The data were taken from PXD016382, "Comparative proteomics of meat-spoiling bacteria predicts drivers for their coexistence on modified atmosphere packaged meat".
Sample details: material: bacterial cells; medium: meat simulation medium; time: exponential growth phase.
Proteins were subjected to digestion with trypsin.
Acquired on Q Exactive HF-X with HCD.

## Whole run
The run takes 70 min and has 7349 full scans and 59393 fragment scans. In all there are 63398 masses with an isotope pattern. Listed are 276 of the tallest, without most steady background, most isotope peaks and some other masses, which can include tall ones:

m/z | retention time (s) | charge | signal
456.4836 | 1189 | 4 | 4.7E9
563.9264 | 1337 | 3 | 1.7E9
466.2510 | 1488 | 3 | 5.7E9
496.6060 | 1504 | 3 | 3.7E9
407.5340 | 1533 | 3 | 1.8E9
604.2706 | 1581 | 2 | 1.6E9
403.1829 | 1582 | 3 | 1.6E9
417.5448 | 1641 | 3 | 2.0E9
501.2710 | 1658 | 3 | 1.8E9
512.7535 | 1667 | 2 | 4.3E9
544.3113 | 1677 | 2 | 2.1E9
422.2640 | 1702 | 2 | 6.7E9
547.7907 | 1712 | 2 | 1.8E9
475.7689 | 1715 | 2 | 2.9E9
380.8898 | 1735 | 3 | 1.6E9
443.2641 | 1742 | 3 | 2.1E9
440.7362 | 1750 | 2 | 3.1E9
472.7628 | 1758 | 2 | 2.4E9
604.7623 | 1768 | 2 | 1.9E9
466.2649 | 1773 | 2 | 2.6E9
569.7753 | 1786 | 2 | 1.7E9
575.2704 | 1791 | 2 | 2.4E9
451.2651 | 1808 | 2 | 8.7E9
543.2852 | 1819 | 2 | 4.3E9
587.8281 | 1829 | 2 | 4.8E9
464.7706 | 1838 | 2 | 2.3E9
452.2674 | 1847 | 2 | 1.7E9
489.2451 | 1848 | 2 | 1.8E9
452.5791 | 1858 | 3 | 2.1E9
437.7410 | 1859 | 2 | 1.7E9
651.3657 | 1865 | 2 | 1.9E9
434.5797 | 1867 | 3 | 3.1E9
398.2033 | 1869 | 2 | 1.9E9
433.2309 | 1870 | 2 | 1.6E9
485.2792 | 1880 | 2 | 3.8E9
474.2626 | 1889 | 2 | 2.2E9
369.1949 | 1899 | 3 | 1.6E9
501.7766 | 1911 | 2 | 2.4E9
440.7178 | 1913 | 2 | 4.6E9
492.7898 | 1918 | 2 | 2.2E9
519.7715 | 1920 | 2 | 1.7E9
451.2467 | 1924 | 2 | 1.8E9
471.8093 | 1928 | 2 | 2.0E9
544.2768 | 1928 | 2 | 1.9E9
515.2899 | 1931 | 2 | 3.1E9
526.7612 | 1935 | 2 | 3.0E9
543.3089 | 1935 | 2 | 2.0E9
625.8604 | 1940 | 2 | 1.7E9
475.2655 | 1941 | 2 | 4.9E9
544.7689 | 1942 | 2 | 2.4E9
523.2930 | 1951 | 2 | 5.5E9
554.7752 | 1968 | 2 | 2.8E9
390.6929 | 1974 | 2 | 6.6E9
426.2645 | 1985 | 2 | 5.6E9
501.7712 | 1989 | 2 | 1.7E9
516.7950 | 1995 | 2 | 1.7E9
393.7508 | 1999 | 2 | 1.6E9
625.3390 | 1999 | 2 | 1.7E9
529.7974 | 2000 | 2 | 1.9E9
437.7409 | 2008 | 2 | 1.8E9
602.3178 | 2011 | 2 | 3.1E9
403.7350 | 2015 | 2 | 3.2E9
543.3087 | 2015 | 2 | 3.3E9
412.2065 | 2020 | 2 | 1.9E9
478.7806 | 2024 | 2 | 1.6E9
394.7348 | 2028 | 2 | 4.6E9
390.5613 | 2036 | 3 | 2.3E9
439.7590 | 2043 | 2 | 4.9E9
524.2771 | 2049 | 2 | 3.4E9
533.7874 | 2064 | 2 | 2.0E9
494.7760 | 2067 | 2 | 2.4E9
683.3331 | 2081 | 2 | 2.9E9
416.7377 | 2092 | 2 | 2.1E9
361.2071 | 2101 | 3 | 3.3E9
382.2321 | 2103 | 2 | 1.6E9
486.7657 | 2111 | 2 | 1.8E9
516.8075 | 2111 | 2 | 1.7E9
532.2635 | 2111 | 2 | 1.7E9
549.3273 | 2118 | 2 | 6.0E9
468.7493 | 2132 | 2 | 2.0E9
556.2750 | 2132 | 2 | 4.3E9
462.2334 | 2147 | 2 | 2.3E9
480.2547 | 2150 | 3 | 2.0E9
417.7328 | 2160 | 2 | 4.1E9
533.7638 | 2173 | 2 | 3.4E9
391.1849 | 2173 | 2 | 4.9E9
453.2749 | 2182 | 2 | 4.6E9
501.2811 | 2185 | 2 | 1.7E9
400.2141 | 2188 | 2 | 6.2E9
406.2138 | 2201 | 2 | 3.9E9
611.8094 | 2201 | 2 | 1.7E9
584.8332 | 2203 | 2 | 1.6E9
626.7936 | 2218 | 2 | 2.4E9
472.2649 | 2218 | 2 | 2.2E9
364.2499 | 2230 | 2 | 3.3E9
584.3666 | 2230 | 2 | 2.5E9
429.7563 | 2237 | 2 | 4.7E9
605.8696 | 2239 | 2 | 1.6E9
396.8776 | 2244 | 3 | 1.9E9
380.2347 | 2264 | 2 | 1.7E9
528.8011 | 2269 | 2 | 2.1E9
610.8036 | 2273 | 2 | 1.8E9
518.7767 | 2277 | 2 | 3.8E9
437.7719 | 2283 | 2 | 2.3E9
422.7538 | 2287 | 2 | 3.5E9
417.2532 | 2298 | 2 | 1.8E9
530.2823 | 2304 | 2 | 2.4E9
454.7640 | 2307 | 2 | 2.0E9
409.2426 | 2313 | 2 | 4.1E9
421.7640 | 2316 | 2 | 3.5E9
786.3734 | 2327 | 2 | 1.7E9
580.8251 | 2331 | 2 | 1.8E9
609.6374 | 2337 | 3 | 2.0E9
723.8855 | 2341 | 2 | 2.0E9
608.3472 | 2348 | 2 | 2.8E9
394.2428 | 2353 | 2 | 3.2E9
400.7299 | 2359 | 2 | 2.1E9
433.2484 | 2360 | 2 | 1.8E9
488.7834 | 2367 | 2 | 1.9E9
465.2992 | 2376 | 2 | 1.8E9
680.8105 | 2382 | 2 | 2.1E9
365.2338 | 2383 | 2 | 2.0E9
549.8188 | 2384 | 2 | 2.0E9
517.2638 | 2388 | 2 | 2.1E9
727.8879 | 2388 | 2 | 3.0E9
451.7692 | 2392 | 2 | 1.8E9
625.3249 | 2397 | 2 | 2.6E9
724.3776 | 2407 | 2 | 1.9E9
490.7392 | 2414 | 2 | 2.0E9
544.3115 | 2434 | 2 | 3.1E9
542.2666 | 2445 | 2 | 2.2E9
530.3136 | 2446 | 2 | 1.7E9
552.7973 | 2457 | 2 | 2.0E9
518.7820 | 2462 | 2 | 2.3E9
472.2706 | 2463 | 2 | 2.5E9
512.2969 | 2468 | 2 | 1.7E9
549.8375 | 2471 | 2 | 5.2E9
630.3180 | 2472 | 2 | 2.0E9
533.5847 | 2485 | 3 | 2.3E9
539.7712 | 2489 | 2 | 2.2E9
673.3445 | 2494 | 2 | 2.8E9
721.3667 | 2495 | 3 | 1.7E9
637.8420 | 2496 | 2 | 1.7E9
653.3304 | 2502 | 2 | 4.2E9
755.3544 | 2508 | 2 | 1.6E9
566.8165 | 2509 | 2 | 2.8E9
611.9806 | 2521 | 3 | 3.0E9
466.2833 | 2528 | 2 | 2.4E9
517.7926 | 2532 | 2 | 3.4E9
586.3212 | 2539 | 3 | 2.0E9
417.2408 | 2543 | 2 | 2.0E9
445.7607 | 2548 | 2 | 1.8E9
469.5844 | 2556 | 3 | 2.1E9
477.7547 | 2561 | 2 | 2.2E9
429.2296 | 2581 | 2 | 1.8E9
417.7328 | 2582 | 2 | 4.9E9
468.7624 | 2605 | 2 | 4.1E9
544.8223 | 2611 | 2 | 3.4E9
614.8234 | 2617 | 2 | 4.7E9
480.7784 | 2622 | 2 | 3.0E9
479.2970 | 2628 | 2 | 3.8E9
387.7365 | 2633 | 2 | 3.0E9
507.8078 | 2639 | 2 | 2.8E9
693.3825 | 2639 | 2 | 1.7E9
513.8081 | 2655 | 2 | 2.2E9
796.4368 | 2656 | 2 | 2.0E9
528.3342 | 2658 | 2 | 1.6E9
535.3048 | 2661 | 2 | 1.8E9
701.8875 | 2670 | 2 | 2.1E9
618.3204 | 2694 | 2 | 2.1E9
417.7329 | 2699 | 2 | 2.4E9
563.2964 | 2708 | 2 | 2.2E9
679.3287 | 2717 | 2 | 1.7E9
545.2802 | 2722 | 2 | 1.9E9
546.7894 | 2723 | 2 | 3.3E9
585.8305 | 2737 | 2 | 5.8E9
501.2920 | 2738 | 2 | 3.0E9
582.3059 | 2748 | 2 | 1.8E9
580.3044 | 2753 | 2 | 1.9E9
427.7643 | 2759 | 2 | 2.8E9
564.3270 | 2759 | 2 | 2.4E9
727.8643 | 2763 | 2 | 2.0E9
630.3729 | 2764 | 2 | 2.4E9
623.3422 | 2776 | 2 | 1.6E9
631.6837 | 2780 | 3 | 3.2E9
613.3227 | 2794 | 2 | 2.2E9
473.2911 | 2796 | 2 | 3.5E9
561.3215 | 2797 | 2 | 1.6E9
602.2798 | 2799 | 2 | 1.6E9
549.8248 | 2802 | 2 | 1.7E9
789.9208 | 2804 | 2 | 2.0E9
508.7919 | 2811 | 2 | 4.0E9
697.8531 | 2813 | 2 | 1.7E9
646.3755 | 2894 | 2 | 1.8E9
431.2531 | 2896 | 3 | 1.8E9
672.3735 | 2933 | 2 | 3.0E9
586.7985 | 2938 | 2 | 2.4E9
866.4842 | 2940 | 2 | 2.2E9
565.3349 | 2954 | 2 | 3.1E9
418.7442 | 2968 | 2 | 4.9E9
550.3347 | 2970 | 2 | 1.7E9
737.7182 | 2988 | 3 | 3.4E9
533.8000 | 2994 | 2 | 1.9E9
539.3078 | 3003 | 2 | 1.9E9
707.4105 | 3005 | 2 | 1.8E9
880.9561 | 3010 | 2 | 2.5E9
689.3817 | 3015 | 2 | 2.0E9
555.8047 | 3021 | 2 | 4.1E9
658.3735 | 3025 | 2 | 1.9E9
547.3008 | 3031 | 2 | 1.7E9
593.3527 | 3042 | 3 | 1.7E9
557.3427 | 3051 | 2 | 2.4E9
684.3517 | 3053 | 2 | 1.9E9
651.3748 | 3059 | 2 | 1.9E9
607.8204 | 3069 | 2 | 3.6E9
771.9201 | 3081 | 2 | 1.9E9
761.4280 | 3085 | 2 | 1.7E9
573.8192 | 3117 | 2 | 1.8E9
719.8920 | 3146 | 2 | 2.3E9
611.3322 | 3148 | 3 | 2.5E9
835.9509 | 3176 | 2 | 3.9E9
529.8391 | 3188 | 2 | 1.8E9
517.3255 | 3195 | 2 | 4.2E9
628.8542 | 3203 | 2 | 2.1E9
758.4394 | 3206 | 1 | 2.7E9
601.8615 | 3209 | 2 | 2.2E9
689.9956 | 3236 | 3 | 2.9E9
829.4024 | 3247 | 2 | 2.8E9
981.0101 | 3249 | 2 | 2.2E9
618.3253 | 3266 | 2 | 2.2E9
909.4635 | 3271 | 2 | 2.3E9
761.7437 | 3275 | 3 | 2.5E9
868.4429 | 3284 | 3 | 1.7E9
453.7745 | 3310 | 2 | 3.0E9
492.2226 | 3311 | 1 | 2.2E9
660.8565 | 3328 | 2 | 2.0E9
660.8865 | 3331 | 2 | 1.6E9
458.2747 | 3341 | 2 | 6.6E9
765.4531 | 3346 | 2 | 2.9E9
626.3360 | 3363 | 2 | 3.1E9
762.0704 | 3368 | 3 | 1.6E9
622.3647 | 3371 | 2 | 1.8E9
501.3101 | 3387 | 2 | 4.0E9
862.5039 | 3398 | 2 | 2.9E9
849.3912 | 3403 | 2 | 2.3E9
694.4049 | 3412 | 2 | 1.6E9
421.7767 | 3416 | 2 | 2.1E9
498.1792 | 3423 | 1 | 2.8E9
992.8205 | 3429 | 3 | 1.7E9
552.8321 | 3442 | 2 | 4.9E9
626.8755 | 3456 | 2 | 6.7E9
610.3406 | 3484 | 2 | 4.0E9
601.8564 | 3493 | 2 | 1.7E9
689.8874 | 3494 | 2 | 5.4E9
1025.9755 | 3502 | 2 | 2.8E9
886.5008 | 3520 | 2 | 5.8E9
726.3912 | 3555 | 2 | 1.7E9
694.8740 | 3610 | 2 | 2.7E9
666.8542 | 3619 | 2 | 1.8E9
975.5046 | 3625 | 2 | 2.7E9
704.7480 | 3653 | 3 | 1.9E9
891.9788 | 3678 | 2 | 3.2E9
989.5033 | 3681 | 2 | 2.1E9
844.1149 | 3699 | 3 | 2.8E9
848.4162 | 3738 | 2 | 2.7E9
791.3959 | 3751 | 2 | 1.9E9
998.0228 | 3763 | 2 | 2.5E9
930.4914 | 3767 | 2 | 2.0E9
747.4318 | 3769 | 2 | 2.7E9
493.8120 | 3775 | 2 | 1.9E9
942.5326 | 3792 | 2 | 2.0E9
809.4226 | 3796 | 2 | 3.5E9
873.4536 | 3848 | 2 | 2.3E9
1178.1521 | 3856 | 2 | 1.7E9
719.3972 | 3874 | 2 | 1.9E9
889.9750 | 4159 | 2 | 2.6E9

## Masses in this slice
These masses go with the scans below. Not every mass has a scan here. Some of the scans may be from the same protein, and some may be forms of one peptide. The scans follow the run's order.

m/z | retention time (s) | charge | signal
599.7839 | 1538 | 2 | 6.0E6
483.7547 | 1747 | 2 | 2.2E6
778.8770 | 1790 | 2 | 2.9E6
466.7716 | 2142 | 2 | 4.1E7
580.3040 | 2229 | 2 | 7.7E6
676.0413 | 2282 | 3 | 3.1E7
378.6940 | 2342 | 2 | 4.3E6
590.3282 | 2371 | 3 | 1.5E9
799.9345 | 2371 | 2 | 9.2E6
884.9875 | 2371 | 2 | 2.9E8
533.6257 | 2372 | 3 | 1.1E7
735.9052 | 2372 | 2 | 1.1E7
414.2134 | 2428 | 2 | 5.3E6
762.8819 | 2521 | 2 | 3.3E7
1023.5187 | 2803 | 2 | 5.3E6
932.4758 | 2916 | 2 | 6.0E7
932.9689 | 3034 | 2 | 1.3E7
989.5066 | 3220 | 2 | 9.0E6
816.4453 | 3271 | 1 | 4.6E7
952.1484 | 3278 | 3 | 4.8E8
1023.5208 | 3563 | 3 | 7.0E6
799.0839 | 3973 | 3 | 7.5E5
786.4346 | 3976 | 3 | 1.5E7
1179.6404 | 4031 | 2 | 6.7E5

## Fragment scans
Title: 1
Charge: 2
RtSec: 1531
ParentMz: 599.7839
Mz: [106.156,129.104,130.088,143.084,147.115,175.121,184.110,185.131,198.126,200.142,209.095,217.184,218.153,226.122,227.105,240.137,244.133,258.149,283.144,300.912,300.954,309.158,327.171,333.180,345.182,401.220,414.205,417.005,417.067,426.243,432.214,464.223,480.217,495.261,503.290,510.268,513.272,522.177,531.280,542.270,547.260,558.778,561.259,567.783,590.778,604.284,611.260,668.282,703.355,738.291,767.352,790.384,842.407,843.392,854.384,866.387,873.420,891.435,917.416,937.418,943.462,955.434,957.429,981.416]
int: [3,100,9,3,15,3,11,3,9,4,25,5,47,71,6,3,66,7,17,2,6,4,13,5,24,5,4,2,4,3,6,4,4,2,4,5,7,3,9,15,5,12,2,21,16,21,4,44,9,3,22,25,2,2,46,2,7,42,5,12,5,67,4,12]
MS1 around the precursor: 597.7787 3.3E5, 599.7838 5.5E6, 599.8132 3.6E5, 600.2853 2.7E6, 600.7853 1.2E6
Likeliest peptide: DKTSVGM(ox)MDAK, low, 55%; or DKTSVGMM(ox)DAK, low, 45%
Same sequence; the site is what is uncertain.
Peak assignments, taking the likeliest candidate: 129.104 is y1-H2O+, 226.122 is b2-H2O+, 955.434 is y9+, 244.133 is b2+, 218.153 is y2+, 854.384 is y8+, 668.282 is y6+, 891.435 is y9-CH4SO+, 790.384 is y8-CH4SO+, 345.182 is b3+, 767.352 is y7+, 567.783 is precursor-CH4SO++, 604.284 is y6-CH4SO+, 590.778 is precursor-H2O++, 147.115 is y1+, 542.270 is y10++, 327.171 is b3-H2O+, 981.416 is b9+, 937.418 is y9-H2O+, 531.280 is b5+, 130.088 is y1-NH3+, 703.355 is y7-CH4SO+, 513.272 is b5-H2O+, 227.105 is b2-NH3+, 432.214 is b4+, 333.180 is y3+, 510.268 is y10-CH4SO++, 547.260 is y5-CH4SO+, 917.416 is b9-CH4SO+, 414.205 is b4-H2O+, 611.260 is y5+, 200.142 is y2-H2O+, 503.290 is a5+, 464.223 is y4+, 866.387 is b8+

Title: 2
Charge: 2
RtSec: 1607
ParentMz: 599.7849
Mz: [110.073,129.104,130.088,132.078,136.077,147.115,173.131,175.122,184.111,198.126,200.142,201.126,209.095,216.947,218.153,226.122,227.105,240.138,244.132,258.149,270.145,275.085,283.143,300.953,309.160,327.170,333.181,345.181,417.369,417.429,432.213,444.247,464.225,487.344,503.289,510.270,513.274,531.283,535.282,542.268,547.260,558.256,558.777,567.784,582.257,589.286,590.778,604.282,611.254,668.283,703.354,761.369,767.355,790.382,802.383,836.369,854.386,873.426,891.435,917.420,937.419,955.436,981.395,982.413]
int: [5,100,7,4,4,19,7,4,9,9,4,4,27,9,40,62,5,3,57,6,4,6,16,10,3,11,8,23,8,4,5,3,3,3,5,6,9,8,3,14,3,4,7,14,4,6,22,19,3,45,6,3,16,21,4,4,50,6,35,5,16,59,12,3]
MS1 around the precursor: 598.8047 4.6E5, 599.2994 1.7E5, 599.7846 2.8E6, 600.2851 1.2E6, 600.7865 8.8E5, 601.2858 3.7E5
Likeliest peptide: DKTSVGM(ox)MDAK, high, 85%; or DKTSVGMM(ox)DAK, very low, 10%
Same sequence; the site is what is uncertain.
Peak assignments, taking the likeliest candidate: 129.104 is y1-H2O+, 226.122 is b2-H2O+, 955.436 is y9+, 244.132 is b2+, 854.386 is y8+, 668.283 is y6+, 218.153 is y2+, 891.435 is y9-CH4SO+, 345.181 is b3+, 590.778 is precursor-H2O++, 790.382 is y8-CH4SO+, 147.115 is y1+, 604.282 is y6-CH4SO+, 767.355 is y7+, 937.419 is y9-H2O+, 567.784 is precursor-CH4SO++, 542.268 is y10++, 327.170 is b3-H2O+, 513.274 is b5-H2O+, 333.181 is y3+, 531.283 is b5+, 130.088 is y1-NH3+, 510.270 is y10-CH4SO++, 703.354 is y7-CH4SO+, 917.420 is b9-CH4SO+, 432.213 is b4+, 503.289 is a5+, 227.105 is b2-NH3+, 802.383 is b8-CH4SO+, 836.369 is y8-H2O+, 201.126 is y2-NH3+, 200.142 is y2-H2O+, 611.254 is y5+, 464.225 is y4+, 547.260 is y5-CH4SO+

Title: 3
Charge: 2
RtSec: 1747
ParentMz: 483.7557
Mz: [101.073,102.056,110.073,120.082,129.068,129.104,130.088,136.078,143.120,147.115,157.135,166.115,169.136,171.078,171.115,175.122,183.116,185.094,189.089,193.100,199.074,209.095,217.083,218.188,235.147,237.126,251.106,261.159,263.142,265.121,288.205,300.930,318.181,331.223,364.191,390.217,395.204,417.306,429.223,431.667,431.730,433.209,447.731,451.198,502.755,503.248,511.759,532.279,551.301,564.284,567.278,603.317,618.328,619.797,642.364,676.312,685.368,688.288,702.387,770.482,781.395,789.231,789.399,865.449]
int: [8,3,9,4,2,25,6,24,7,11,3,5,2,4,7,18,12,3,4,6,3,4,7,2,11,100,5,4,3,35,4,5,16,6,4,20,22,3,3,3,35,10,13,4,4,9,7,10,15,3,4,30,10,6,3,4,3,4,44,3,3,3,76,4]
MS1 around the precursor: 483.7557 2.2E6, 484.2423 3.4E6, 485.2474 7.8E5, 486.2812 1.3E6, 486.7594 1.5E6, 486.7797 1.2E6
Likeliest peptide: TYVAVDGNK, very high, 99%
Peak assignments: 237.126 is a2+, 702.387 is y7+, 265.121 is b2+, 603.317 is y6+, 129.104 is y1-H2O+, 136.078 is imm(Y), 318.181 is y3+, 235.147 is int(YV-CO), 147.115 is y1+, 532.279 is y5+, 433.209 is y4+, 143.120 is int(VA-CO), 171.115 is int(VA), 130.088 is y1-NH3+, 364.191 is b3+, 865.449 is y8+, 261.159 is y2+, 263.142 is int(YV)

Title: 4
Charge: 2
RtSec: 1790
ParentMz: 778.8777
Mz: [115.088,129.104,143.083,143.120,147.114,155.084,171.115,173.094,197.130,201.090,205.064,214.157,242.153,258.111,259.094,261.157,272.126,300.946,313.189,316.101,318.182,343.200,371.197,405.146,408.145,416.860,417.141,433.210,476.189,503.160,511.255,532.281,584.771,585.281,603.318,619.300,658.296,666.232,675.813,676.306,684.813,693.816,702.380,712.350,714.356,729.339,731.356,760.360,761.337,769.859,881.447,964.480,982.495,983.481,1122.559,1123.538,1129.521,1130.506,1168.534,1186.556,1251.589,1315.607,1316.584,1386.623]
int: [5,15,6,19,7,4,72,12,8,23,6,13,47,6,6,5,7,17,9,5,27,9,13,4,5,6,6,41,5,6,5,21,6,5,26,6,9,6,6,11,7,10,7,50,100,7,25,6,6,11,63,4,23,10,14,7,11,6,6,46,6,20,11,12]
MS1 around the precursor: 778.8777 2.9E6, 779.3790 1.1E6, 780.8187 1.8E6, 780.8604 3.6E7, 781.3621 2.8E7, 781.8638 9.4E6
Compared with scan 3, the neutral mass is about 590.24 Da heavier. Recurring here: that scan's y1+, y2+, y3+, y4+, y5+, y6+ and y7+.
Likeliest peptide: VAAEGM(diox)TYVAVDGNK, high, 85%
Peak assignments: 171.115 is b2+, 242.153 is b3+, 1186.556 is y11+, 433.210 is y4+, 318.182 is y3+, 603.318 is y6+, 201.090 is int(AE), 532.281 is y5+, 1315.607 is y12+, 143.120 is a2+, 129.104 is y1-H2O+, 214.157 is a3+, 371.197 is b4+, 173.094 is int(AE-CO), 1386.623 is y13+, 769.859 is precursor-H2O++, 1129.521 is y10+, 693.816 is y13++, 658.296 is y12++, 343.200 is a4+, 147.114 is y1+, 729.339 is y14++, 272.126 is int(AAE), 702.380 is y7+, 684.813 is y13-H2O++, 1168.534 is y11-H2O+, 143.083 is int(AA), 584.771 is y11-H2O++, 258.111 is int(AEG), 261.157 is y2+, 115.088 is int(AA-CO)

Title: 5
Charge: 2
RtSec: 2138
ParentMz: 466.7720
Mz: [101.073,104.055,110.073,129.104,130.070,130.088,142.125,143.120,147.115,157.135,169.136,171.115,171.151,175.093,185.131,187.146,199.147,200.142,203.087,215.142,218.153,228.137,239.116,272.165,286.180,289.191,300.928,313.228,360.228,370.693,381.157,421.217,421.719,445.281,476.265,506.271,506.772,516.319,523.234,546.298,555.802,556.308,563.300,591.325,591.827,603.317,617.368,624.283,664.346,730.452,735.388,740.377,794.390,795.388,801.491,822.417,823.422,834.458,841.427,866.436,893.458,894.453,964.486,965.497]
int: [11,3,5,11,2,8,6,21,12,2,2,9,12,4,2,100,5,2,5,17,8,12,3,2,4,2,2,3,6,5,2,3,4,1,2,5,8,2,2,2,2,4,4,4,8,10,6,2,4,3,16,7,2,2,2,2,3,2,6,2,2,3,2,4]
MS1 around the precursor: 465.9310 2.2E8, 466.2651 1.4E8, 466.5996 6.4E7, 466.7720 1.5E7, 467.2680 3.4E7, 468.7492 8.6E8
Likeliest peptide: MAITAAQVK, high, 90%
Peak assignments: 147.115 is y1+, 129.104 is y1-H2O+, 101.073 is imm(Q), 130.088 is y1-NH3+, 617.368 is y6+, 203.087 is b2+, 175.093 is a2+, 104.055 is imm(M), 730.452 is y7+, 801.491 is y8+, 516.319 is y5+, 445.281 is y4+
Apparently also in the isolation window: TIAVGLTHGADAAAK/3 at m/z 465.93, with 215.142 is b2+, 218.153 is y2+, 286.180 is b3+, 289.191 is y3+, 360.228 is y4+, 603.317 is y7+, 740.377 is y8+, 841.427 is y9+

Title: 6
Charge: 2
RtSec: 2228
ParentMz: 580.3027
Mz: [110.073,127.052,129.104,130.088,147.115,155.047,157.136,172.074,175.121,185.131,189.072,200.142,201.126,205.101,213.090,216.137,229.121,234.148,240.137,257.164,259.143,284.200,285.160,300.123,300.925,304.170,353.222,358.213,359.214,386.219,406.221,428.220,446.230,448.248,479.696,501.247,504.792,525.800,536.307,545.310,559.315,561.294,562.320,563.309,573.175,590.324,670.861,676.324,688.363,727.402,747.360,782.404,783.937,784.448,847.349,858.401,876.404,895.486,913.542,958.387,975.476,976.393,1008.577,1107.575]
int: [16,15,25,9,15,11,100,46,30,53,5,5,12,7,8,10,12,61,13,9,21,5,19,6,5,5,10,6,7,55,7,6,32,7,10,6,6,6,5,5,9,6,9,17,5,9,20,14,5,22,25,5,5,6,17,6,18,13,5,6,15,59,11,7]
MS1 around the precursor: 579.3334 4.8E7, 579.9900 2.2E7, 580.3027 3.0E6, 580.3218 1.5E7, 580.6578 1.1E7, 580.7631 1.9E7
Likeliest peptide: ALVEADGDLEK, very high, 99%
Peak assignments: 157.136 is a2+, 185.131 is b2+, 129.104 is y1-H2O+, 747.360 is y7+, 876.404 is y8+, 147.115 is y1+, 975.476 is y9+, 676.324 is y6+, 130.088 is y1-NH3+, 561.294 is y5+, 858.401 is y8-H2O+, 284.200 is b3+

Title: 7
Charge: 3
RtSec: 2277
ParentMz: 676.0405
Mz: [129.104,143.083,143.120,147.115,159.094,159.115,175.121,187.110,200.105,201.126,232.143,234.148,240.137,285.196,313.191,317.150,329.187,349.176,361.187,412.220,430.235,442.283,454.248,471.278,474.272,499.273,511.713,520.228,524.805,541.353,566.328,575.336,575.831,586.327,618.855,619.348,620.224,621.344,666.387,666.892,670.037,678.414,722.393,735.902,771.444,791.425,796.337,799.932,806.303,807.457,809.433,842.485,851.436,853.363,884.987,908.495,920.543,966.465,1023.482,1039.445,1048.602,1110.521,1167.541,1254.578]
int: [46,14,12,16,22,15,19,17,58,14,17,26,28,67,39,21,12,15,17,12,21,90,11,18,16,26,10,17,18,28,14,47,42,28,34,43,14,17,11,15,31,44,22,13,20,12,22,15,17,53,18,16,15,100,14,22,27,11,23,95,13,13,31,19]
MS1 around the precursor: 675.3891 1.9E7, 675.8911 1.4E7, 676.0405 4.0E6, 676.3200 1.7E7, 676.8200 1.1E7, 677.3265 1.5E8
Likeliest peptide: EKAVQLASEDLAGKPDNIK, high, 90%
Peak assignments: 129.104 is y1-H2O+, 670.037 is precursor-H2O+++, 240.137 is b2-H2O+, 586.327 is y5+, 771.444 is y7+, 147.115 is y1+, 842.485 is y8+, 799.932 is y15++, 884.987 is y17++, 735.902 is y14++, 329.187 is b3+, 791.425 is y15-NH3++
Apparently also in the isolation window: ISTGAIEHVPVAR/2 at m/z 675.39, with 175.121 is y1+, 201.126 is b2+, 430.235 is b5+, 442.283 is y4+, 541.353 is y5+, 678.414 is y6+, 807.457 is y7+, 908.495 is b9+, 920.543 is y8+, 1048.602 is y10+

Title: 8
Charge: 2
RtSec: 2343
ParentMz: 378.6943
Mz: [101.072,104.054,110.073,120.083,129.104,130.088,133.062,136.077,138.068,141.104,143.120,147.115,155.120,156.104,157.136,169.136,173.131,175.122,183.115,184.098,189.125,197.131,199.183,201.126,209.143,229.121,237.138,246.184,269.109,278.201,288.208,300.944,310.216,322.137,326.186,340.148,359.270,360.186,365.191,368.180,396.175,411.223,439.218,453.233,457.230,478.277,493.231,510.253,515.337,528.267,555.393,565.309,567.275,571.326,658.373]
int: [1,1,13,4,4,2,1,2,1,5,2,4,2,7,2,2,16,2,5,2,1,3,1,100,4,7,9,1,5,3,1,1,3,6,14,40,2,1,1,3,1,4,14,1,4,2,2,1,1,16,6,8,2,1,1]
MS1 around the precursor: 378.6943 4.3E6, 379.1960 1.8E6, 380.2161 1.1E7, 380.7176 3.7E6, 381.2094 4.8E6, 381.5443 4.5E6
Likeliest peptide: DIAMHVA, high, 90%
Peak assignments: 201.126 is a2+, 340.148 is int(AMH), 528.267 is y5+, 326.186 is y3+, 439.218 is y4-H2O+, 110.073 is imm(H), 237.138 is int(HV), 229.121 is b2+, 269.109 is int(MH), 209.143 is int(HV-CO), 457.230 is y4+, 368.180 is int(MHV), 189.125 is y2+, 453.233 is int(IAMH), 104.054 is imm(M)

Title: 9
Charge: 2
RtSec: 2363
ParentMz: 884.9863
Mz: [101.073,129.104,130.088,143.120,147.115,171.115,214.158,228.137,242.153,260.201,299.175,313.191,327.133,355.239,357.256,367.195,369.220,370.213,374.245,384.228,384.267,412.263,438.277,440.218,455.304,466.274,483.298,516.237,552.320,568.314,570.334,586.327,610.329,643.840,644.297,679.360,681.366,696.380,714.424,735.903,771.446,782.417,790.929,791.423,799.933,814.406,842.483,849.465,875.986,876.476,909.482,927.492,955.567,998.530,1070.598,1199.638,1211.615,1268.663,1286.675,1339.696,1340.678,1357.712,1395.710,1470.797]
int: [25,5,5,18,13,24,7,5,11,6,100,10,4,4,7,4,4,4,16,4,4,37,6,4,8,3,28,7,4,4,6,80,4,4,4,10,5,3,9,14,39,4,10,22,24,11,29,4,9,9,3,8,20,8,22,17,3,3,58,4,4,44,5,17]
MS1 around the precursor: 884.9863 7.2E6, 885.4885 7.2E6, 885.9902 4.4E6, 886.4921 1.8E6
Against scan 7, this peptide measures about 257.14 Da lighter. The peaks in common include that scan's y1+, y5+, y7+, y8+, y14++ and y15++.
Likeliest peptide: AVQLASEDLAGKPDNIK, very high, 99%
Peak assignments: 299.175 is b3+, 586.327 is y5+, 1286.675 is y12+, 1357.712 is y13+, 771.446 is y7+, 412.263 is b4+, 842.483 is y8+, 483.298 is b5+, 101.073 is imm(Q), 171.115 is b2+, 799.933 is y15++, 791.423 is y15-NH3++, 1070.598 is y10+, 955.567 is y9+, 143.120 is a2+, 1470.797 is y14+, 1199.638 is y11+, 374.245 is y3+, 735.903 is y14++, 147.115 is y1+, 814.406 is b8+, 242.153 is int(QL), 313.191 is int(QLA), 790.929 is y15-H2O++, 679.360 is y13++, 875.986 is precursor-H2O++, 876.476 is precursor-NH3++, 714.424 is y6+, 927.492 is b9+, 998.530 is b10+, 455.304 is a5+, 214.158 is int(QL-CO), 260.201 is y2+, 570.334 is b6+, 129.104 is y1-H2O+, 228.137 is int(VQ), 681.366 is b7-H2O+, 130.088 is y1-NH3+, 440.218 is int(PDNI), 552.320 is b6-H2O+, 327.133 is int(PDN), 849.465 is y16++, 1339.696 is y13-H2O+, 384.267 is a4+, 568.314 is y5-H2O+, 643.840 is y12++, 1340.678 is y13-NH3+, 1268.663 is y12-H2O+, 466.274 is b5-NH3+, 909.482 is b9-H2O+

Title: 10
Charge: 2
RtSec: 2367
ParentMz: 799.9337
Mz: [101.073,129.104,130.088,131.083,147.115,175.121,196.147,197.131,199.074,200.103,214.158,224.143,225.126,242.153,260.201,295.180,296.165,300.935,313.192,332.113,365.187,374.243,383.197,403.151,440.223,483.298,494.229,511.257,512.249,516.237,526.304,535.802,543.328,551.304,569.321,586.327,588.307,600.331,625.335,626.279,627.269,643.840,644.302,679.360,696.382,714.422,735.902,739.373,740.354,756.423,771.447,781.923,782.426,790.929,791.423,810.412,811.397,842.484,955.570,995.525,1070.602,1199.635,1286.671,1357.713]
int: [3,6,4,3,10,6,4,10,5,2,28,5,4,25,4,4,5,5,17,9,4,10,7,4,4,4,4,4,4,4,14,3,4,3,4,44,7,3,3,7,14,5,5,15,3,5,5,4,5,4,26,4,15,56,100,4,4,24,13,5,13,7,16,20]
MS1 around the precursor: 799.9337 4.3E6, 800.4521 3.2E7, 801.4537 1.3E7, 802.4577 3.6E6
Compared with scan 9, the neutral mass is about 170.11 Da lighter. The two peak together, so the shorter may have broken off the longer in the ion source. Shared peaks include scan 9's y9+, y10+, y11+, y12+, y12++, y13+, y13++ and y14++. Shifted by that mass: that scan's b4+ to 242.153 (b2+ here), b5+ to 313.192 (b3+ here), b8+ to 644.302 (b6+ here).
Likeliest peptide: QLASEDLAGKPDNIK, very high, 99%
Peak assignments: 791.423 is precursor-NH3++, 790.929 is precursor-H2O++, 586.327 is y5+, 214.158 is a2+, 771.447 is y7+, 242.153 is b2+, 842.484 is y8+, 1357.713 is y13+, 313.192 is b3+, 1286.671 is y12+, 679.360 is y13++, 627.269 is b6-NH3+, 1070.602 is y10+, 955.570 is y9+, 147.115 is y1+, 374.243 is y3+, 332.113 is int(SED), 1199.635 is y11+, 383.197 is b4-NH3+, 626.279 is b6-H2O+, 129.104 is y1-H2O+, 644.302 is b6+, 740.354 is b7-NH3+, 296.165 is b3-NH3+, 643.840 is y12++, 714.422 is y6+, 224.143 is b2-H2O+, 995.525 is b10-H2O+, 735.902 is y14++, 295.180 is b3-H2O+, 225.126 is b2-NH3+, 130.088 is y1-NH3+, 403.151 is int(ASED), 811.397 is b8-NH3+, 810.412 is b8-H2O+, 440.223 is int(PDNI), 260.201 is y2+, 511.257 is b5-H2O+, 739.373 is b7-H2O+, 600.331 is y11++, 101.073 is a1+, 535.802 is y10++

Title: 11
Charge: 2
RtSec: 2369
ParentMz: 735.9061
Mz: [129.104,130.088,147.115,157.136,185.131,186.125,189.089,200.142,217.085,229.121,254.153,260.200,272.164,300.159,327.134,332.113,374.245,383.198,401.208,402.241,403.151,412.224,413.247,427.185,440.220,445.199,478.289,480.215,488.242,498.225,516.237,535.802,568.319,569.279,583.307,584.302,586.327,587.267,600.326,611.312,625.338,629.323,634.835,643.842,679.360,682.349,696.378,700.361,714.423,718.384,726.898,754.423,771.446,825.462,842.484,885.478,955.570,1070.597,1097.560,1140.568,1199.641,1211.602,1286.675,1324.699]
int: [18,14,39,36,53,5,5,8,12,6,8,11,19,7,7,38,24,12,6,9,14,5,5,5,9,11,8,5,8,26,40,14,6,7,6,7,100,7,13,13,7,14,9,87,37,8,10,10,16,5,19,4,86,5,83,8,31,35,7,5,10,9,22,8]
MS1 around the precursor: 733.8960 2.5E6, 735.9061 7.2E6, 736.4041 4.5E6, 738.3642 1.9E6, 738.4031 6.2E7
Against scan 10, this peptide measures about 128.06 Da lighter. The two peak together, so the shorter may have broken off the longer in the ion source. Recurring here: that scan's y9+, y10+, y10++, y11+, y11++, y12+, y12++ and y13++. Shifted by that mass: that scan's b3+ to 185.131 (b2+ here), b6+ to 516.237 (b5+ here).
Likeliest peptide: LASEDLAGKPDNIK, very high, 99%
Peak assignments: 586.327 is y5+, 643.842 is y12++, 771.446 is y7+, 842.484 is y8+, 185.131 is b2+, 516.237 is b5+, 147.115 is y1+, 332.113 is int(SED), 679.360 is y13++, 157.136 is a2+, 1070.597 is y10+, 955.570 is y9+, 498.225 is b5-H2O+, 374.245 is y3+, 1286.675 is y12+, 726.898 is precursor-H2O++, 272.164 is b3+, 129.104 is y1-H2O+, 714.423 is y6+, 130.088 is y1-NH3+, 535.802 is y10++, 403.151 is int(ASED), 629.323 is b6+, 611.312 is b6-H2O+, 600.326 is y11++, 217.085 is int(SE), 383.198 is b4-H2O+, 260.200 is y2+, 445.199 is int(SEDL), 1199.641 is y11+, 700.361 is b7+, 440.220 is int(PDNI), 634.835 is y12-H2O++, 1211.602 is b12+, 488.242 is a5+, 1324.699 is b13+, 478.289 is y9++, 254.153 is b3-H2O+, 885.478 is b9+, 682.349 is b7-H2O+, 1097.560 is b11+, 327.134 is int(PDN), 300.159 is int(DLA), 568.319 is y5-H2O+, 229.121 is int(DL), 401.208 is b4+, 825.462 is y8-NH3+, 189.089 is int(SE-CO), 186.125 is int(GK), 754.423 is y7-NH3+

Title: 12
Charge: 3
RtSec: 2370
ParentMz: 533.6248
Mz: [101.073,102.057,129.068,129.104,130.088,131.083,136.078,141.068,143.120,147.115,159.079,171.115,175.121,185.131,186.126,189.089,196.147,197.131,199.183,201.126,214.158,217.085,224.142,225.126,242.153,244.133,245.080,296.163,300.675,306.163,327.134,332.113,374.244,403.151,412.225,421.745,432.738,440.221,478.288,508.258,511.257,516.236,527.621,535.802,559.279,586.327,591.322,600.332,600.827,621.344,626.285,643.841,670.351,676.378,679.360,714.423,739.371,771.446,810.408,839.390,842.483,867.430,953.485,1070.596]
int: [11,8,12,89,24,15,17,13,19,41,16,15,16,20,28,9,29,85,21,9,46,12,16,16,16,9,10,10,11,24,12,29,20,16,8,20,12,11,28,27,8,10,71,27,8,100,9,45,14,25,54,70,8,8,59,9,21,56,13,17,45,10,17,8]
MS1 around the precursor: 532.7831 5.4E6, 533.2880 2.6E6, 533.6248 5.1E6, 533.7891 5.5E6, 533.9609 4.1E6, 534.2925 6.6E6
The same neutral mass as scan 10, at another charge and at about the same time. Recurring here: that scan's y5+, y6+, y7+, y8+, y10+, y10++, y12++ and y13++.
Likeliest peptide: QLASEDLAGKPDNIK, very high, 99%
Peak assignments: 586.327 is y5+, 129.104 is y1-H2O+, 527.621 is precursor-H2O+++, 643.841 is y12++, 679.360 is y13++, 771.446 is y7+, 626.285 is b6-H2O+, 214.158 is a2+, 842.483 is y8+, 147.115 is y1+, 332.113 is int(SED), 478.288 is y9++, 186.126 is int(GK), 535.802 is y10++, 130.088 is y1-NH3+, 739.371 is b7-H2O+, 374.244 is y3+, 185.131 is int(LA), 421.745 is y8++, 159.079 is int(AS), 403.151 is int(ASED), 224.142 is b2-H2O+, 225.126 is b2-NH3+, 242.153 is b2+, 131.083 is int(AS-CO), 141.068 is int(AS-H2O), 810.408 is b8-H2O+, 129.068 is int(AG), 327.134 is int(PDN), 217.085 is int(SE), 101.073 is a1+, 440.221 is int(PDNI), 867.430 is b9-H2O+, 245.080 is int(ED), 296.163 is b3-NH3+, 714.423 is y6+, 591.322 is y11-H2O++, 189.089 is int(SE-CO), 670.351 is y13-H2O++, 102.057 is imm(E), 1070.596 is y10+, 511.257 is b5-H2O+

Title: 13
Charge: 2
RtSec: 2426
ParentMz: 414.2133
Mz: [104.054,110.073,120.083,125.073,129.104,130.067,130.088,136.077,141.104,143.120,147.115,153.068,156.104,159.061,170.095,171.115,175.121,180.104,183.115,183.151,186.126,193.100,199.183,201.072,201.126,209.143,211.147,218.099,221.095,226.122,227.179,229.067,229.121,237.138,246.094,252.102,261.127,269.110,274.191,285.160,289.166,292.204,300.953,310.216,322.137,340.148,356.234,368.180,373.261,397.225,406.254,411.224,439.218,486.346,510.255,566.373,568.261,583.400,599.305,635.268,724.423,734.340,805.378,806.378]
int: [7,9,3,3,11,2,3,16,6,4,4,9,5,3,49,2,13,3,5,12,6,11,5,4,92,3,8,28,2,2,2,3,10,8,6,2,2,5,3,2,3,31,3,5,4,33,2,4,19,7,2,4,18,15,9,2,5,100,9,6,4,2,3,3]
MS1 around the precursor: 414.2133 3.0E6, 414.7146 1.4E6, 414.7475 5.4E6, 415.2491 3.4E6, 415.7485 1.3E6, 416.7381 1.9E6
Likeliest peptide: unidentified

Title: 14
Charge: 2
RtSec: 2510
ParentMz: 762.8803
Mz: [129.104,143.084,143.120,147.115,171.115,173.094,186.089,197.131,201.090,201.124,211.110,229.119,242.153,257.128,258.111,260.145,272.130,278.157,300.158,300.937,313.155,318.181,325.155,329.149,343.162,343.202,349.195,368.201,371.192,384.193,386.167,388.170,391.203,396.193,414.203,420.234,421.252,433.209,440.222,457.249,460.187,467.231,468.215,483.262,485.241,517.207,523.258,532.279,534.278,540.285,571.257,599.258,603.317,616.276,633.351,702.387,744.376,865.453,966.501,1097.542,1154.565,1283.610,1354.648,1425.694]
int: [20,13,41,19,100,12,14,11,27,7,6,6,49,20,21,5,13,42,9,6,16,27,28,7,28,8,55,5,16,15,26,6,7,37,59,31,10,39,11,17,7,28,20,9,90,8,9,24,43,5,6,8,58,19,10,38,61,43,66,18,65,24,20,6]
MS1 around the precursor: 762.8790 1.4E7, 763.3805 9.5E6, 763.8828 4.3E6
Compared with scan 4, this peptide measures about 31.99 Da lighter. Shared peaks include that scan's b2+, b3+, y1+, y3+, y4+, y5+, y6+ and y7+. Shifted by that mass: that scan's y10+ to 1097.542, y11+ to 1154.565, y12+ to 1283.610, y13+ to 1354.648.
Likeliest peptide: VAAEGMTYVAVDGNK, very high, 99%
Peak assignments: 171.115 is b2+, 966.501 is y9+, 1154.565 is y11+, 603.317 is y6+, 242.153 is b3+, 865.453 is y8+, 143.120 is a2+, 433.209 is y4+, 702.387 is y7+, 318.181 is y3+, 201.090 is int(AE), 1283.610 is y12+, 532.279 is y5+, 258.111 is int(AEG), 1354.648 is y13+, 129.104 is y1-H2O+, 147.115 is y1+, 1097.542 is y10+, 272.130 is int(AAE), 143.084 is int(AA), 173.094 is int(AE-CO), 329.149 is int(AAEG), 1425.694 is y14+

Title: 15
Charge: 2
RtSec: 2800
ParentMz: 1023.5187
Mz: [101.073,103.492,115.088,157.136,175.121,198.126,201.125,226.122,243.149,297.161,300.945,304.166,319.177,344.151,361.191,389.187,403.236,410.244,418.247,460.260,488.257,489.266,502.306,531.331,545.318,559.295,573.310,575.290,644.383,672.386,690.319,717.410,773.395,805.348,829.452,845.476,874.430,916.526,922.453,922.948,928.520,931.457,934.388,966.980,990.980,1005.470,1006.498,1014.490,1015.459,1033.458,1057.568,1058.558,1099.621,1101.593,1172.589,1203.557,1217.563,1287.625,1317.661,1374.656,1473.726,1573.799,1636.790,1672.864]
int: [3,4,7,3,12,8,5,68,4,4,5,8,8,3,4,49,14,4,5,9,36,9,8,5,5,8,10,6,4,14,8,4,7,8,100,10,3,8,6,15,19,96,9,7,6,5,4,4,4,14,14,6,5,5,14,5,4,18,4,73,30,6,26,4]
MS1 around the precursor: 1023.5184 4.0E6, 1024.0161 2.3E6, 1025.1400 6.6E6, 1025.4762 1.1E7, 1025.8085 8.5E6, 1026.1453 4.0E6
Likeliest peptide: IAPQYVSDDEVPTEVVER, very high, 99%
Peak assignments: 829.452 is y7+, 931.457 is y16++, 1374.656 is y12+, 226.122 is int(PQ), 389.187 is int(PQY), 488.257 is int(PQYV), 1473.726 is y13+, 1636.790 is y14+, 928.520 is y8+, 1287.625 is y11+, 922.948 is y16-NH3++, 1172.589 is y10+, 672.386 is b6+, 1057.568 is y9+, 403.236 is y3+, 175.121 is y1+, 573.310 is b5+, 502.306 is y4+, 304.166 is y2+, 198.126 is int(PQ-CO), 690.319 is int(PQYVSD), 966.980 is y17++, 922.453 is y16-H2O++, 575.290 is int(PQYVS), 545.318 is a5+, 410.244 is b4+, 644.383 is a6+, 297.161 is int(APQ), 344.151 is int(DEV), 101.073 is imm(Q), 157.136 is a2+

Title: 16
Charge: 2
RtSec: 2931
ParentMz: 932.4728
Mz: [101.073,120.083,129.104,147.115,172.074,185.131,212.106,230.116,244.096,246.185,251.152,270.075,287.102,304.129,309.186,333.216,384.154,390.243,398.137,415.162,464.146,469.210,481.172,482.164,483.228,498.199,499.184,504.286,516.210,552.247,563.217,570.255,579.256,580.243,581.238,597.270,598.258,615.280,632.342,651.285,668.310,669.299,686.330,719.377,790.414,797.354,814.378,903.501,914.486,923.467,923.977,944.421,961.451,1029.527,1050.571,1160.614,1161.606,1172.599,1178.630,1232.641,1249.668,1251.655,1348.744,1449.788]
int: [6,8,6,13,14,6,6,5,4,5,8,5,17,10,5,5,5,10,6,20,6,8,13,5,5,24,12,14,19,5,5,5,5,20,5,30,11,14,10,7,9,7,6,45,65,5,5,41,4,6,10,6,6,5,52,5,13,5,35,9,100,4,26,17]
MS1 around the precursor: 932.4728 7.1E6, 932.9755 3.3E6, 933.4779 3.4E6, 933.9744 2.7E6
Likeliest peptide: NGDQTVAQFIASQNGSVK, very high, 99%
Peak assignments: 1249.668 is y12+, 790.414 is y8+, 1050.571 is y10+, 719.377 is y7+, 903.501 is y9+, 1178.630 is y11+, 597.270 is b6-H2O+, 1348.744 is y13+, 498.199 is b5-H2O+, 415.162 is b4+, 516.210 is b5+, 287.102 is b3+, 1449.788 is y14+, 172.074 is b2+, 504.286 is y5+, 615.280 is b6+, 1161.606 is y11-NH3+, 147.115 is y1+, 499.184 is b5-NH3+, 598.258 is b6-NH3+, 923.977 is precursor-H2O++ isotope, 390.243 is y4+, 632.342 is y6+, 668.310 is b7-H2O+, 1232.641 is y12-NH3+, 120.083 is imm(F), 961.451 is b9+, 923.467 is precursor-H2O++, 212.106 is int(QT-H2O), 944.421 is b9-NH3+, 398.137 is b4-NH3+, 129.104 is y1-H2O+, 185.131 is int(IA), 101.073 is imm(Q), 246.185 is y2+, 797.354 is b8-NH3+, 333.216 is y3+, 270.075 is b3-NH3+, 814.378 is b8+, 230.116 is int(QT), 1160.614 is y11-H2O+, 244.096 is int(DQ)

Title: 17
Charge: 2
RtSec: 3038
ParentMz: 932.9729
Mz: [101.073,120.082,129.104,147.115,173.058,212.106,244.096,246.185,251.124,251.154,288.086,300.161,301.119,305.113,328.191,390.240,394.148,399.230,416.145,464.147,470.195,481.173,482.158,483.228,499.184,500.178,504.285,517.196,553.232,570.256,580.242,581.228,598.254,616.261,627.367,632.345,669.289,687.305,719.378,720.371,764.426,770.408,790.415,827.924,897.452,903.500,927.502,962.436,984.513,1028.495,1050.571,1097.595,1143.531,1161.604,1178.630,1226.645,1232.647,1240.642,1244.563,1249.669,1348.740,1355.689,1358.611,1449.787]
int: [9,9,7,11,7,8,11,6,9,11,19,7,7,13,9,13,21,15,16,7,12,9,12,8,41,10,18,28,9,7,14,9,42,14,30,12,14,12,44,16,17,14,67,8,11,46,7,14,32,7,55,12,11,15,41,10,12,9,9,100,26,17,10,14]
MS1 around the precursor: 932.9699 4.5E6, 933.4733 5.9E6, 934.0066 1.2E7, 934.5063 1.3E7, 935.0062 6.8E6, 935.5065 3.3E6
Relative to scan 16, this peptide measures about 1.00 Da heavier. Shared peaks include scan 16's y7+, y8+, y9+, y10+, y11+, y12+, y13+ and y14+. Shifted by that mass: scan 16's b9+ to 962.436.
Likeliest peptide: N(deam)GDQTVAQFIASQNGSVK, very high, 99%
Peak assignments: 1249.669 is y12+, 790.415 is y8+, 1050.571 is y10+, 903.500 is y9+, 719.378 is y7+, 598.254 is b6-H2O+, 1178.630 is y11+, 499.184 is b5-H2O+, 517.196 is b5+, 1348.740 is y13+, 288.086 is b3+, 504.285 is y5+, 416.145 is b4+, 1161.604 is y11-NH3+, 616.261 is b6+, 1449.787 is y14+, 962.436 is b9+, 669.289 is b7-H2O+, 390.240 is y4+, 687.305 is b7+, 1232.647 is y12-NH3+, 632.345 is y6+, 147.115 is y1+, 244.096 is int(DQ), 120.082 is imm(F), 101.073 is imm(Q), 173.058 is b2+, 301.119 is int(GDQ), 129.104 is y1-H2O+, 246.185 is y2+

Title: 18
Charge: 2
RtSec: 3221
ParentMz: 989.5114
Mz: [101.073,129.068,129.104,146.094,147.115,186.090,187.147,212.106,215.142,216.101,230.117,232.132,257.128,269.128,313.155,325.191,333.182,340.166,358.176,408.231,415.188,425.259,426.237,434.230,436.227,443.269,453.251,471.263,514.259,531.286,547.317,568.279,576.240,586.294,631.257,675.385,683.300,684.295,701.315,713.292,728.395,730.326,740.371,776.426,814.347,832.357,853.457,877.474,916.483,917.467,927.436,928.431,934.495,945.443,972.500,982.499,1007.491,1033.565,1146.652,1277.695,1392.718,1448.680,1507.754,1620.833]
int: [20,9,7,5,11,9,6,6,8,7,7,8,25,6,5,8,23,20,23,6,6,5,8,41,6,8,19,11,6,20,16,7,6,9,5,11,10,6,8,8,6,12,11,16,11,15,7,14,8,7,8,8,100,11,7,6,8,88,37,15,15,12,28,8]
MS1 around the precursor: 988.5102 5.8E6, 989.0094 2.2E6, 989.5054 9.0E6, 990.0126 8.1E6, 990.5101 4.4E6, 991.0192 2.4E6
Likeliest peptide: AGQTLN(deam)DMIVGTTQITGEK, very high, 99%
Peak assignments: 934.495 is y9+, 1033.565 is y10+, 434.230 is y4+, 1146.652 is y11+, 1507.754 is y14+, 257.128 is b3+, 333.182 is y3+, 358.176 is b4+, 101.073 is a2+, 340.166 is b4-H2O+, 453.251 is b5-H2O+, 776.426 is y7+, 547.317 is y5+, 832.357 is b8+, 1277.695 is y12+, 1392.718 is y13+, 877.474 is y8+, 814.347 is b8-H2O+, 471.263 is b5+, 945.443 is b9+, 147.115 is y1+, 129.068 is b2+, 186.090 is int(GQ), 586.294 is b6+, 443.269 is a5+, 701.315 is b7+, 927.436 is b9-H2O+, 1620.833 is y15+, 215.142 is int(TL), 916.483 is y9-H2O+, 129.104 is y1-H2O+, 568.279 is b6-H2O+, 230.117 is int(QT), 917.467 is y9-NH3+, 187.147 is int(TL-CO), 212.106 is int(QT-H2O), 684.295 is b7-NH3+

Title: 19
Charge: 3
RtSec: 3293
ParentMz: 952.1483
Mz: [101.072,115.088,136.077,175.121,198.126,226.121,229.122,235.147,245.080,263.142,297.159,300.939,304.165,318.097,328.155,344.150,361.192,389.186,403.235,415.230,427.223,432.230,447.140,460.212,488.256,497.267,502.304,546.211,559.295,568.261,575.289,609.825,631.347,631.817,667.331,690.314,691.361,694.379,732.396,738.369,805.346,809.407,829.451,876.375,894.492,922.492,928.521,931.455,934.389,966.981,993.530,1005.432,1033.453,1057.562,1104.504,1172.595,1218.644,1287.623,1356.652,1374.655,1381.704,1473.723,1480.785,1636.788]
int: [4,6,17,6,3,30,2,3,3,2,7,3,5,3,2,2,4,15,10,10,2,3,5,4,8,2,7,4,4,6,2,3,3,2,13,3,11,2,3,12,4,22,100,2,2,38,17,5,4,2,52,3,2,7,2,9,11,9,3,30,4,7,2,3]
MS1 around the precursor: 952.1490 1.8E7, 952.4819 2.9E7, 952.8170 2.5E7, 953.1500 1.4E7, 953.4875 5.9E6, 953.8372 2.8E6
Relative to scan 15, this peptide measures about 808.40 Da heavier. Shared peaks include that scan's y9+, y10+, y11+, y12+, y13+, y14+, y16++ and y17++. Moved by the same mass: that scan's b4+ to 1218.644 (b12+ here), b5+ to 1381.704 (b13+ here), b6+ to 1480.785 (b14+ here).
Likeliest peptide: DIAMHVAAIAPQYVSDDEVPTEVVER, very high, 99%
Peak assignments: 829.451 is y7+, 993.530 is b10+, 922.492 is b9+, 226.121 is int(PQ), 1374.655 is y12+, 809.407 is b8+, 136.077 is imm(Y), 928.521 is y8+, 389.186 is int(PQY), 667.331 is b6+, 738.369 is b7+, 691.361 is b13++, 1218.644 is b12+, 415.230 is y7++, 403.235 is y3+, 1172.595 is y10+, 1287.623 is y11+, 488.256 is int(PQYV), 297.159 is int(APQ), 1057.562 is y9+, 502.304 is y4+, 1473.723 is y13+, 568.261 is b5+, 175.121 is y1+, 931.455 is y16++, 447.140 is int(SDDE), 304.165 is y2+, 1381.704 is b13+, 101.072 is imm(Q), 1636.788 is y14+, 235.147 is int(YV-CO), 318.097 is int(SDD), 690.314 is int(PQYVSD), 732.396 is y6+, 198.126 is int(PQ-CO), 245.080 is int(DE), 1356.652 is y12-H2O+, 631.347 is y5+, 609.825 is b12++, 427.223 is int(EVPT), 1480.785 is b14+, 497.267 is b10++, 894.492 is a9+, 328.155 is int(PTE), 575.289 is int(PQYVS), 344.150 is int(DEV), 966.981 is y17++, 263.142 is int(YV), 229.122 is b2+

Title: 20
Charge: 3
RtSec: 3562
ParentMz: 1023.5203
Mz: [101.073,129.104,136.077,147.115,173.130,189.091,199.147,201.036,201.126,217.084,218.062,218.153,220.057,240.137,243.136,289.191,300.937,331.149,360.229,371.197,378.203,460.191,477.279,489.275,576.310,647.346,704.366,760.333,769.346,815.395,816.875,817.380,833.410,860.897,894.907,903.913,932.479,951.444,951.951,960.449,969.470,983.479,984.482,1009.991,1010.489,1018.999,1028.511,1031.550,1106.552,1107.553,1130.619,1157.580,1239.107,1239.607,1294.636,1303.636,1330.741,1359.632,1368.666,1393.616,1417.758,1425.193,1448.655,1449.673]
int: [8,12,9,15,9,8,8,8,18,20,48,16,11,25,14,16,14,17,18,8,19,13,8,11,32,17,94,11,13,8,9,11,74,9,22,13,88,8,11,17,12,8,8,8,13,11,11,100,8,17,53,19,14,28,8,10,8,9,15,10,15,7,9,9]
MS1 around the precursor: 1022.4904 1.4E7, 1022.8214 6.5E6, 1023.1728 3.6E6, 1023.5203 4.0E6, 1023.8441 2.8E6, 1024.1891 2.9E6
Likeliest peptide: SESENFGAYSHLAGSISSLVVVEGASEAAAK picked at isotope +1, very high, 99%
Peak assignments: 1031.550 is y11+, 704.366 is y8+, 932.479 is y10+, 833.410 is y9+, 1130.619 is y12+, 576.310 is y6+, 217.084 is b2+, 360.229 is y4+, 201.126 is y2-NH3+, 647.346 is y7+, 960.449 is b19-H2O++, 218.153 is y2+, 289.191 is y3+, 1417.758 is y15+, 147.115 is y1+, 903.913 is b18-H2O++, 1010.489 is b20-NH3++, 769.346 is b15++, 129.104 is y1-H2O+, 969.470 is b19++, 1018.999 is b20++, 489.275 is y5+, 817.380 is b16-NH3++, 760.333 is b15-H2O++, 1393.616 is b13+, 816.875 is b16-H2O++, 136.077 is imm(Y), 860.897 is b17-NH3++, 1330.741 is y14+, 1009.991 is b20-H2O++, 189.091 is a2+, 815.395 is y9-H2O+, 199.147 is int(VV)

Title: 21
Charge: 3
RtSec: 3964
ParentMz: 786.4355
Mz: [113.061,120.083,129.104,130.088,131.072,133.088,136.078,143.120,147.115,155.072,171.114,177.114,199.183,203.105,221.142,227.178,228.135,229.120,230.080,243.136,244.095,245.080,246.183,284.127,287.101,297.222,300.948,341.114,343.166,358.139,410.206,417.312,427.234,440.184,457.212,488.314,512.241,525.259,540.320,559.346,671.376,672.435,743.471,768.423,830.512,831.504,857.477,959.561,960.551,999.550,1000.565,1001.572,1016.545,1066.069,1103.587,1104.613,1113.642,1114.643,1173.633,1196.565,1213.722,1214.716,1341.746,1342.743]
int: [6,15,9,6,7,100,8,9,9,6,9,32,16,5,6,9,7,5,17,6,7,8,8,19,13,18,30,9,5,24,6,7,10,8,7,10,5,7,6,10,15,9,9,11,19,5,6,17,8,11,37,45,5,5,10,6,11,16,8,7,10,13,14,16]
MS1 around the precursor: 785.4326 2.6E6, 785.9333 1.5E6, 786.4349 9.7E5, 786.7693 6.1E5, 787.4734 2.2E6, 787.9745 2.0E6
Likeliest peptide: AVANAIVEFTPADVESALALEVK, very high, 99%
Peak assignments: 284.127 is int(PAD), 830.512 is y8+, 959.561 is y9+, 1342.743 is y13+ isotope, 671.376 is y13++, 120.083 is imm(F), 1341.746 is y13+, 768.423 is b8+, 427.234 is b5+, 488.314 is y4+, 559.346 is y5+, 743.471 is y7+, 672.435 is y6+, 147.115 is y1+, 129.104 is y1-H2O+, 143.120 is a2+, 171.114 is b2+, 1173.633 is y11+, 246.183 is y2+, 130.088 is y1-NH3+, 410.206 is b5-NH3+, 540.320 is b6+, 512.241 is int(PADVE), 1016.545 is b10+

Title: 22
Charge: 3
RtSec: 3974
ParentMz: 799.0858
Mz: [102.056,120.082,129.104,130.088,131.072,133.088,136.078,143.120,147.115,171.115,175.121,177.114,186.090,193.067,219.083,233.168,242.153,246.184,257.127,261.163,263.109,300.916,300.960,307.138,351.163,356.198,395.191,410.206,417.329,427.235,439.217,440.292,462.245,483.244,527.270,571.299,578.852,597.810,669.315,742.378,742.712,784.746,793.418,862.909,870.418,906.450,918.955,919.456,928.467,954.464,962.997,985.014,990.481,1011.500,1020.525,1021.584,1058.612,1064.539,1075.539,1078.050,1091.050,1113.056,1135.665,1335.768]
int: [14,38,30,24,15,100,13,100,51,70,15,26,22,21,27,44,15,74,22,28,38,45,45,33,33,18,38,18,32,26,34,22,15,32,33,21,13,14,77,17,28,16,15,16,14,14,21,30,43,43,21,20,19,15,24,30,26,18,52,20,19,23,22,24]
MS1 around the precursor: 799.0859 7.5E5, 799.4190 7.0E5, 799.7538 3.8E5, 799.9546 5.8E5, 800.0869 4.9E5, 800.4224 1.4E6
Likeliest peptide: AVANAIVEFTPADVESALALEVK + a calcium ion in place of two protons (+37.947 Da) (site open), low, 40%
Peak assignments: 143.120 is a2+, 246.184 is y2+, 171.115 is b2+, 147.115 is y1+, 928.467 is y17++, 120.082 is imm(F), 919.456 is y17-H2O++, 129.104 is y1-H2O+, 742.712 is y21+++ isotope, 1058.612 is y10+, 427.235 is b5+, 1020.525 is y19++, 130.088 is y1-NH3+, 1113.056 is y21++, 257.127 is int(ANA), 985.014 is y18++, 356.198 is b4+, 410.206 is b5-NH3+, 742.378 is y21+++, 242.153 is b3+, 102.056 is imm(E), 870.418 is y16-NH3++

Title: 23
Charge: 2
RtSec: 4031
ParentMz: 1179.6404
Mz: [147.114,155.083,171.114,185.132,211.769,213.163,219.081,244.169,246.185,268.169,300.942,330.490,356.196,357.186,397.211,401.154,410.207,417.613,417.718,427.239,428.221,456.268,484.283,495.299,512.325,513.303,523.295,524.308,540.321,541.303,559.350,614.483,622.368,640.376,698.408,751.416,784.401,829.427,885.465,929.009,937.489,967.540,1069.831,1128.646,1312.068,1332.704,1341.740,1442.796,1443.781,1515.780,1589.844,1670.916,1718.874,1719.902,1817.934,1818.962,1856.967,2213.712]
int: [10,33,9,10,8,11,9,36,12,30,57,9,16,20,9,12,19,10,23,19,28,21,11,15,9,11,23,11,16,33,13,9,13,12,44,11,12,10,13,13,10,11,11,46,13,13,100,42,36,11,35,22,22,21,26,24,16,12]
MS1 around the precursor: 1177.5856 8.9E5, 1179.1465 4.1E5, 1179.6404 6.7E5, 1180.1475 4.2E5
Relative to scan 21, this peptide measures about 0.98 Da heavier. Recurring here: that scan's b2+, y1+, y2+, y5+ and y13+. Shifted by that mass: scan 21's b5+ to 428.221, b6+ to 541.303.
Likeliest peptide: AVAN(deam)AIVEFTPADVESALALEVK, low, 55%
Peak assignments: 1341.740 is y13+, 1442.796 is y14+, 1589.844 is y15+, 541.303 is b6+, 428.221 is b5+, 1817.934 is y17+, 523.295 is b6-H2O+, 1718.874 is y16+, 357.186 is b4+, 410.207 is b5-H2O+, 559.350 is y5+, 622.368 is b7-H2O+, 246.185 is y2+, 640.376 is b7+, 751.416 is b8-H2O+, 147.114 is y1+, 171.114 is b2+

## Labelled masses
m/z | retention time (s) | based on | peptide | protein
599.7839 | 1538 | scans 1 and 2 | DKTSVGM(ox)MDAK (site uncertain) | tsf
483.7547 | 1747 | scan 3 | TYVAVDGNK | tsf
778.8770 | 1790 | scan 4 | VAAEGM(diox)TYVAVDGNK | tsf
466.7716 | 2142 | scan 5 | MAITAAQVK | tsf
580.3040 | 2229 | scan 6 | ALVEADGDLEK | tsf
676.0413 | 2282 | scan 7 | EKAVQLASEDLAGKPDNIK | tsf
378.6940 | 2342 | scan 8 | DIAMHVA | tsf
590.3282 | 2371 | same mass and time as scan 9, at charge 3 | AVQLASEDLAGKPDNIK | tsf
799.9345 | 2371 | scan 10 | QLASEDLAGKPDNIK | tsf
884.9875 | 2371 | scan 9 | AVQLASEDLAGKPDNIK | tsf
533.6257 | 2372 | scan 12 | QLASEDLAGKPDNIK | tsf
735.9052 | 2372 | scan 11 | LASEDLAGKPDNIK | tsf
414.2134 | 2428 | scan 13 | not assigned | -
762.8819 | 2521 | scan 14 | VAAEGMTYVAVDGNK | tsf
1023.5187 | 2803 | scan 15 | IAPQYVSDDEVPTEVVER | tsf
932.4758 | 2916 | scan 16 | NGDQTVAQFIASQNGSVK | tsf
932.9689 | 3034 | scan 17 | N(deam)GDQTVAQFIASQNGSVK | tsf
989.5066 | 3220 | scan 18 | AGQTLN(deam)DMIVGTTQITGEK | tsf
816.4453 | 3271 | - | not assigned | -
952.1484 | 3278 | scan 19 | DIAMHVAAIAPQYVSDDEVPTEVVER | tsf
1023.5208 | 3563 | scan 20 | SESENFGAYSHLAGSISSLVVVEGASEAAAK picked at isotope +1 | tsf
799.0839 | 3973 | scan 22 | AVANAIVEFTPADVESALALEVK, carrying a calcium ion in place of two protons (+37.947 Da) at an undetermined site (only a guess) | tsf, if the peptide is right
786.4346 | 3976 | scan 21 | AVANAIVEFTPADVESALALEVK | tsf
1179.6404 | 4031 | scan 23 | AVAN(deam)AIVEFTPADVESALALEVK (uncertain) | tsf, if the peptide is right

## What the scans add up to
- Scans 1, 2, 3, 4, 5, 6, 7, 8, 9, 10, 11, 12, 14, 15, 16, 17, 18, 19, 20 and 21: 16 peptides of Elongation factor Ts (tsf, A0A9Q3T072). These scans cover residues 1-9, 13-23, 25-35, 55-69, 94-135, 147-222 and 247-264 of its 291 residues. Scans 22 and 23 may belong here too.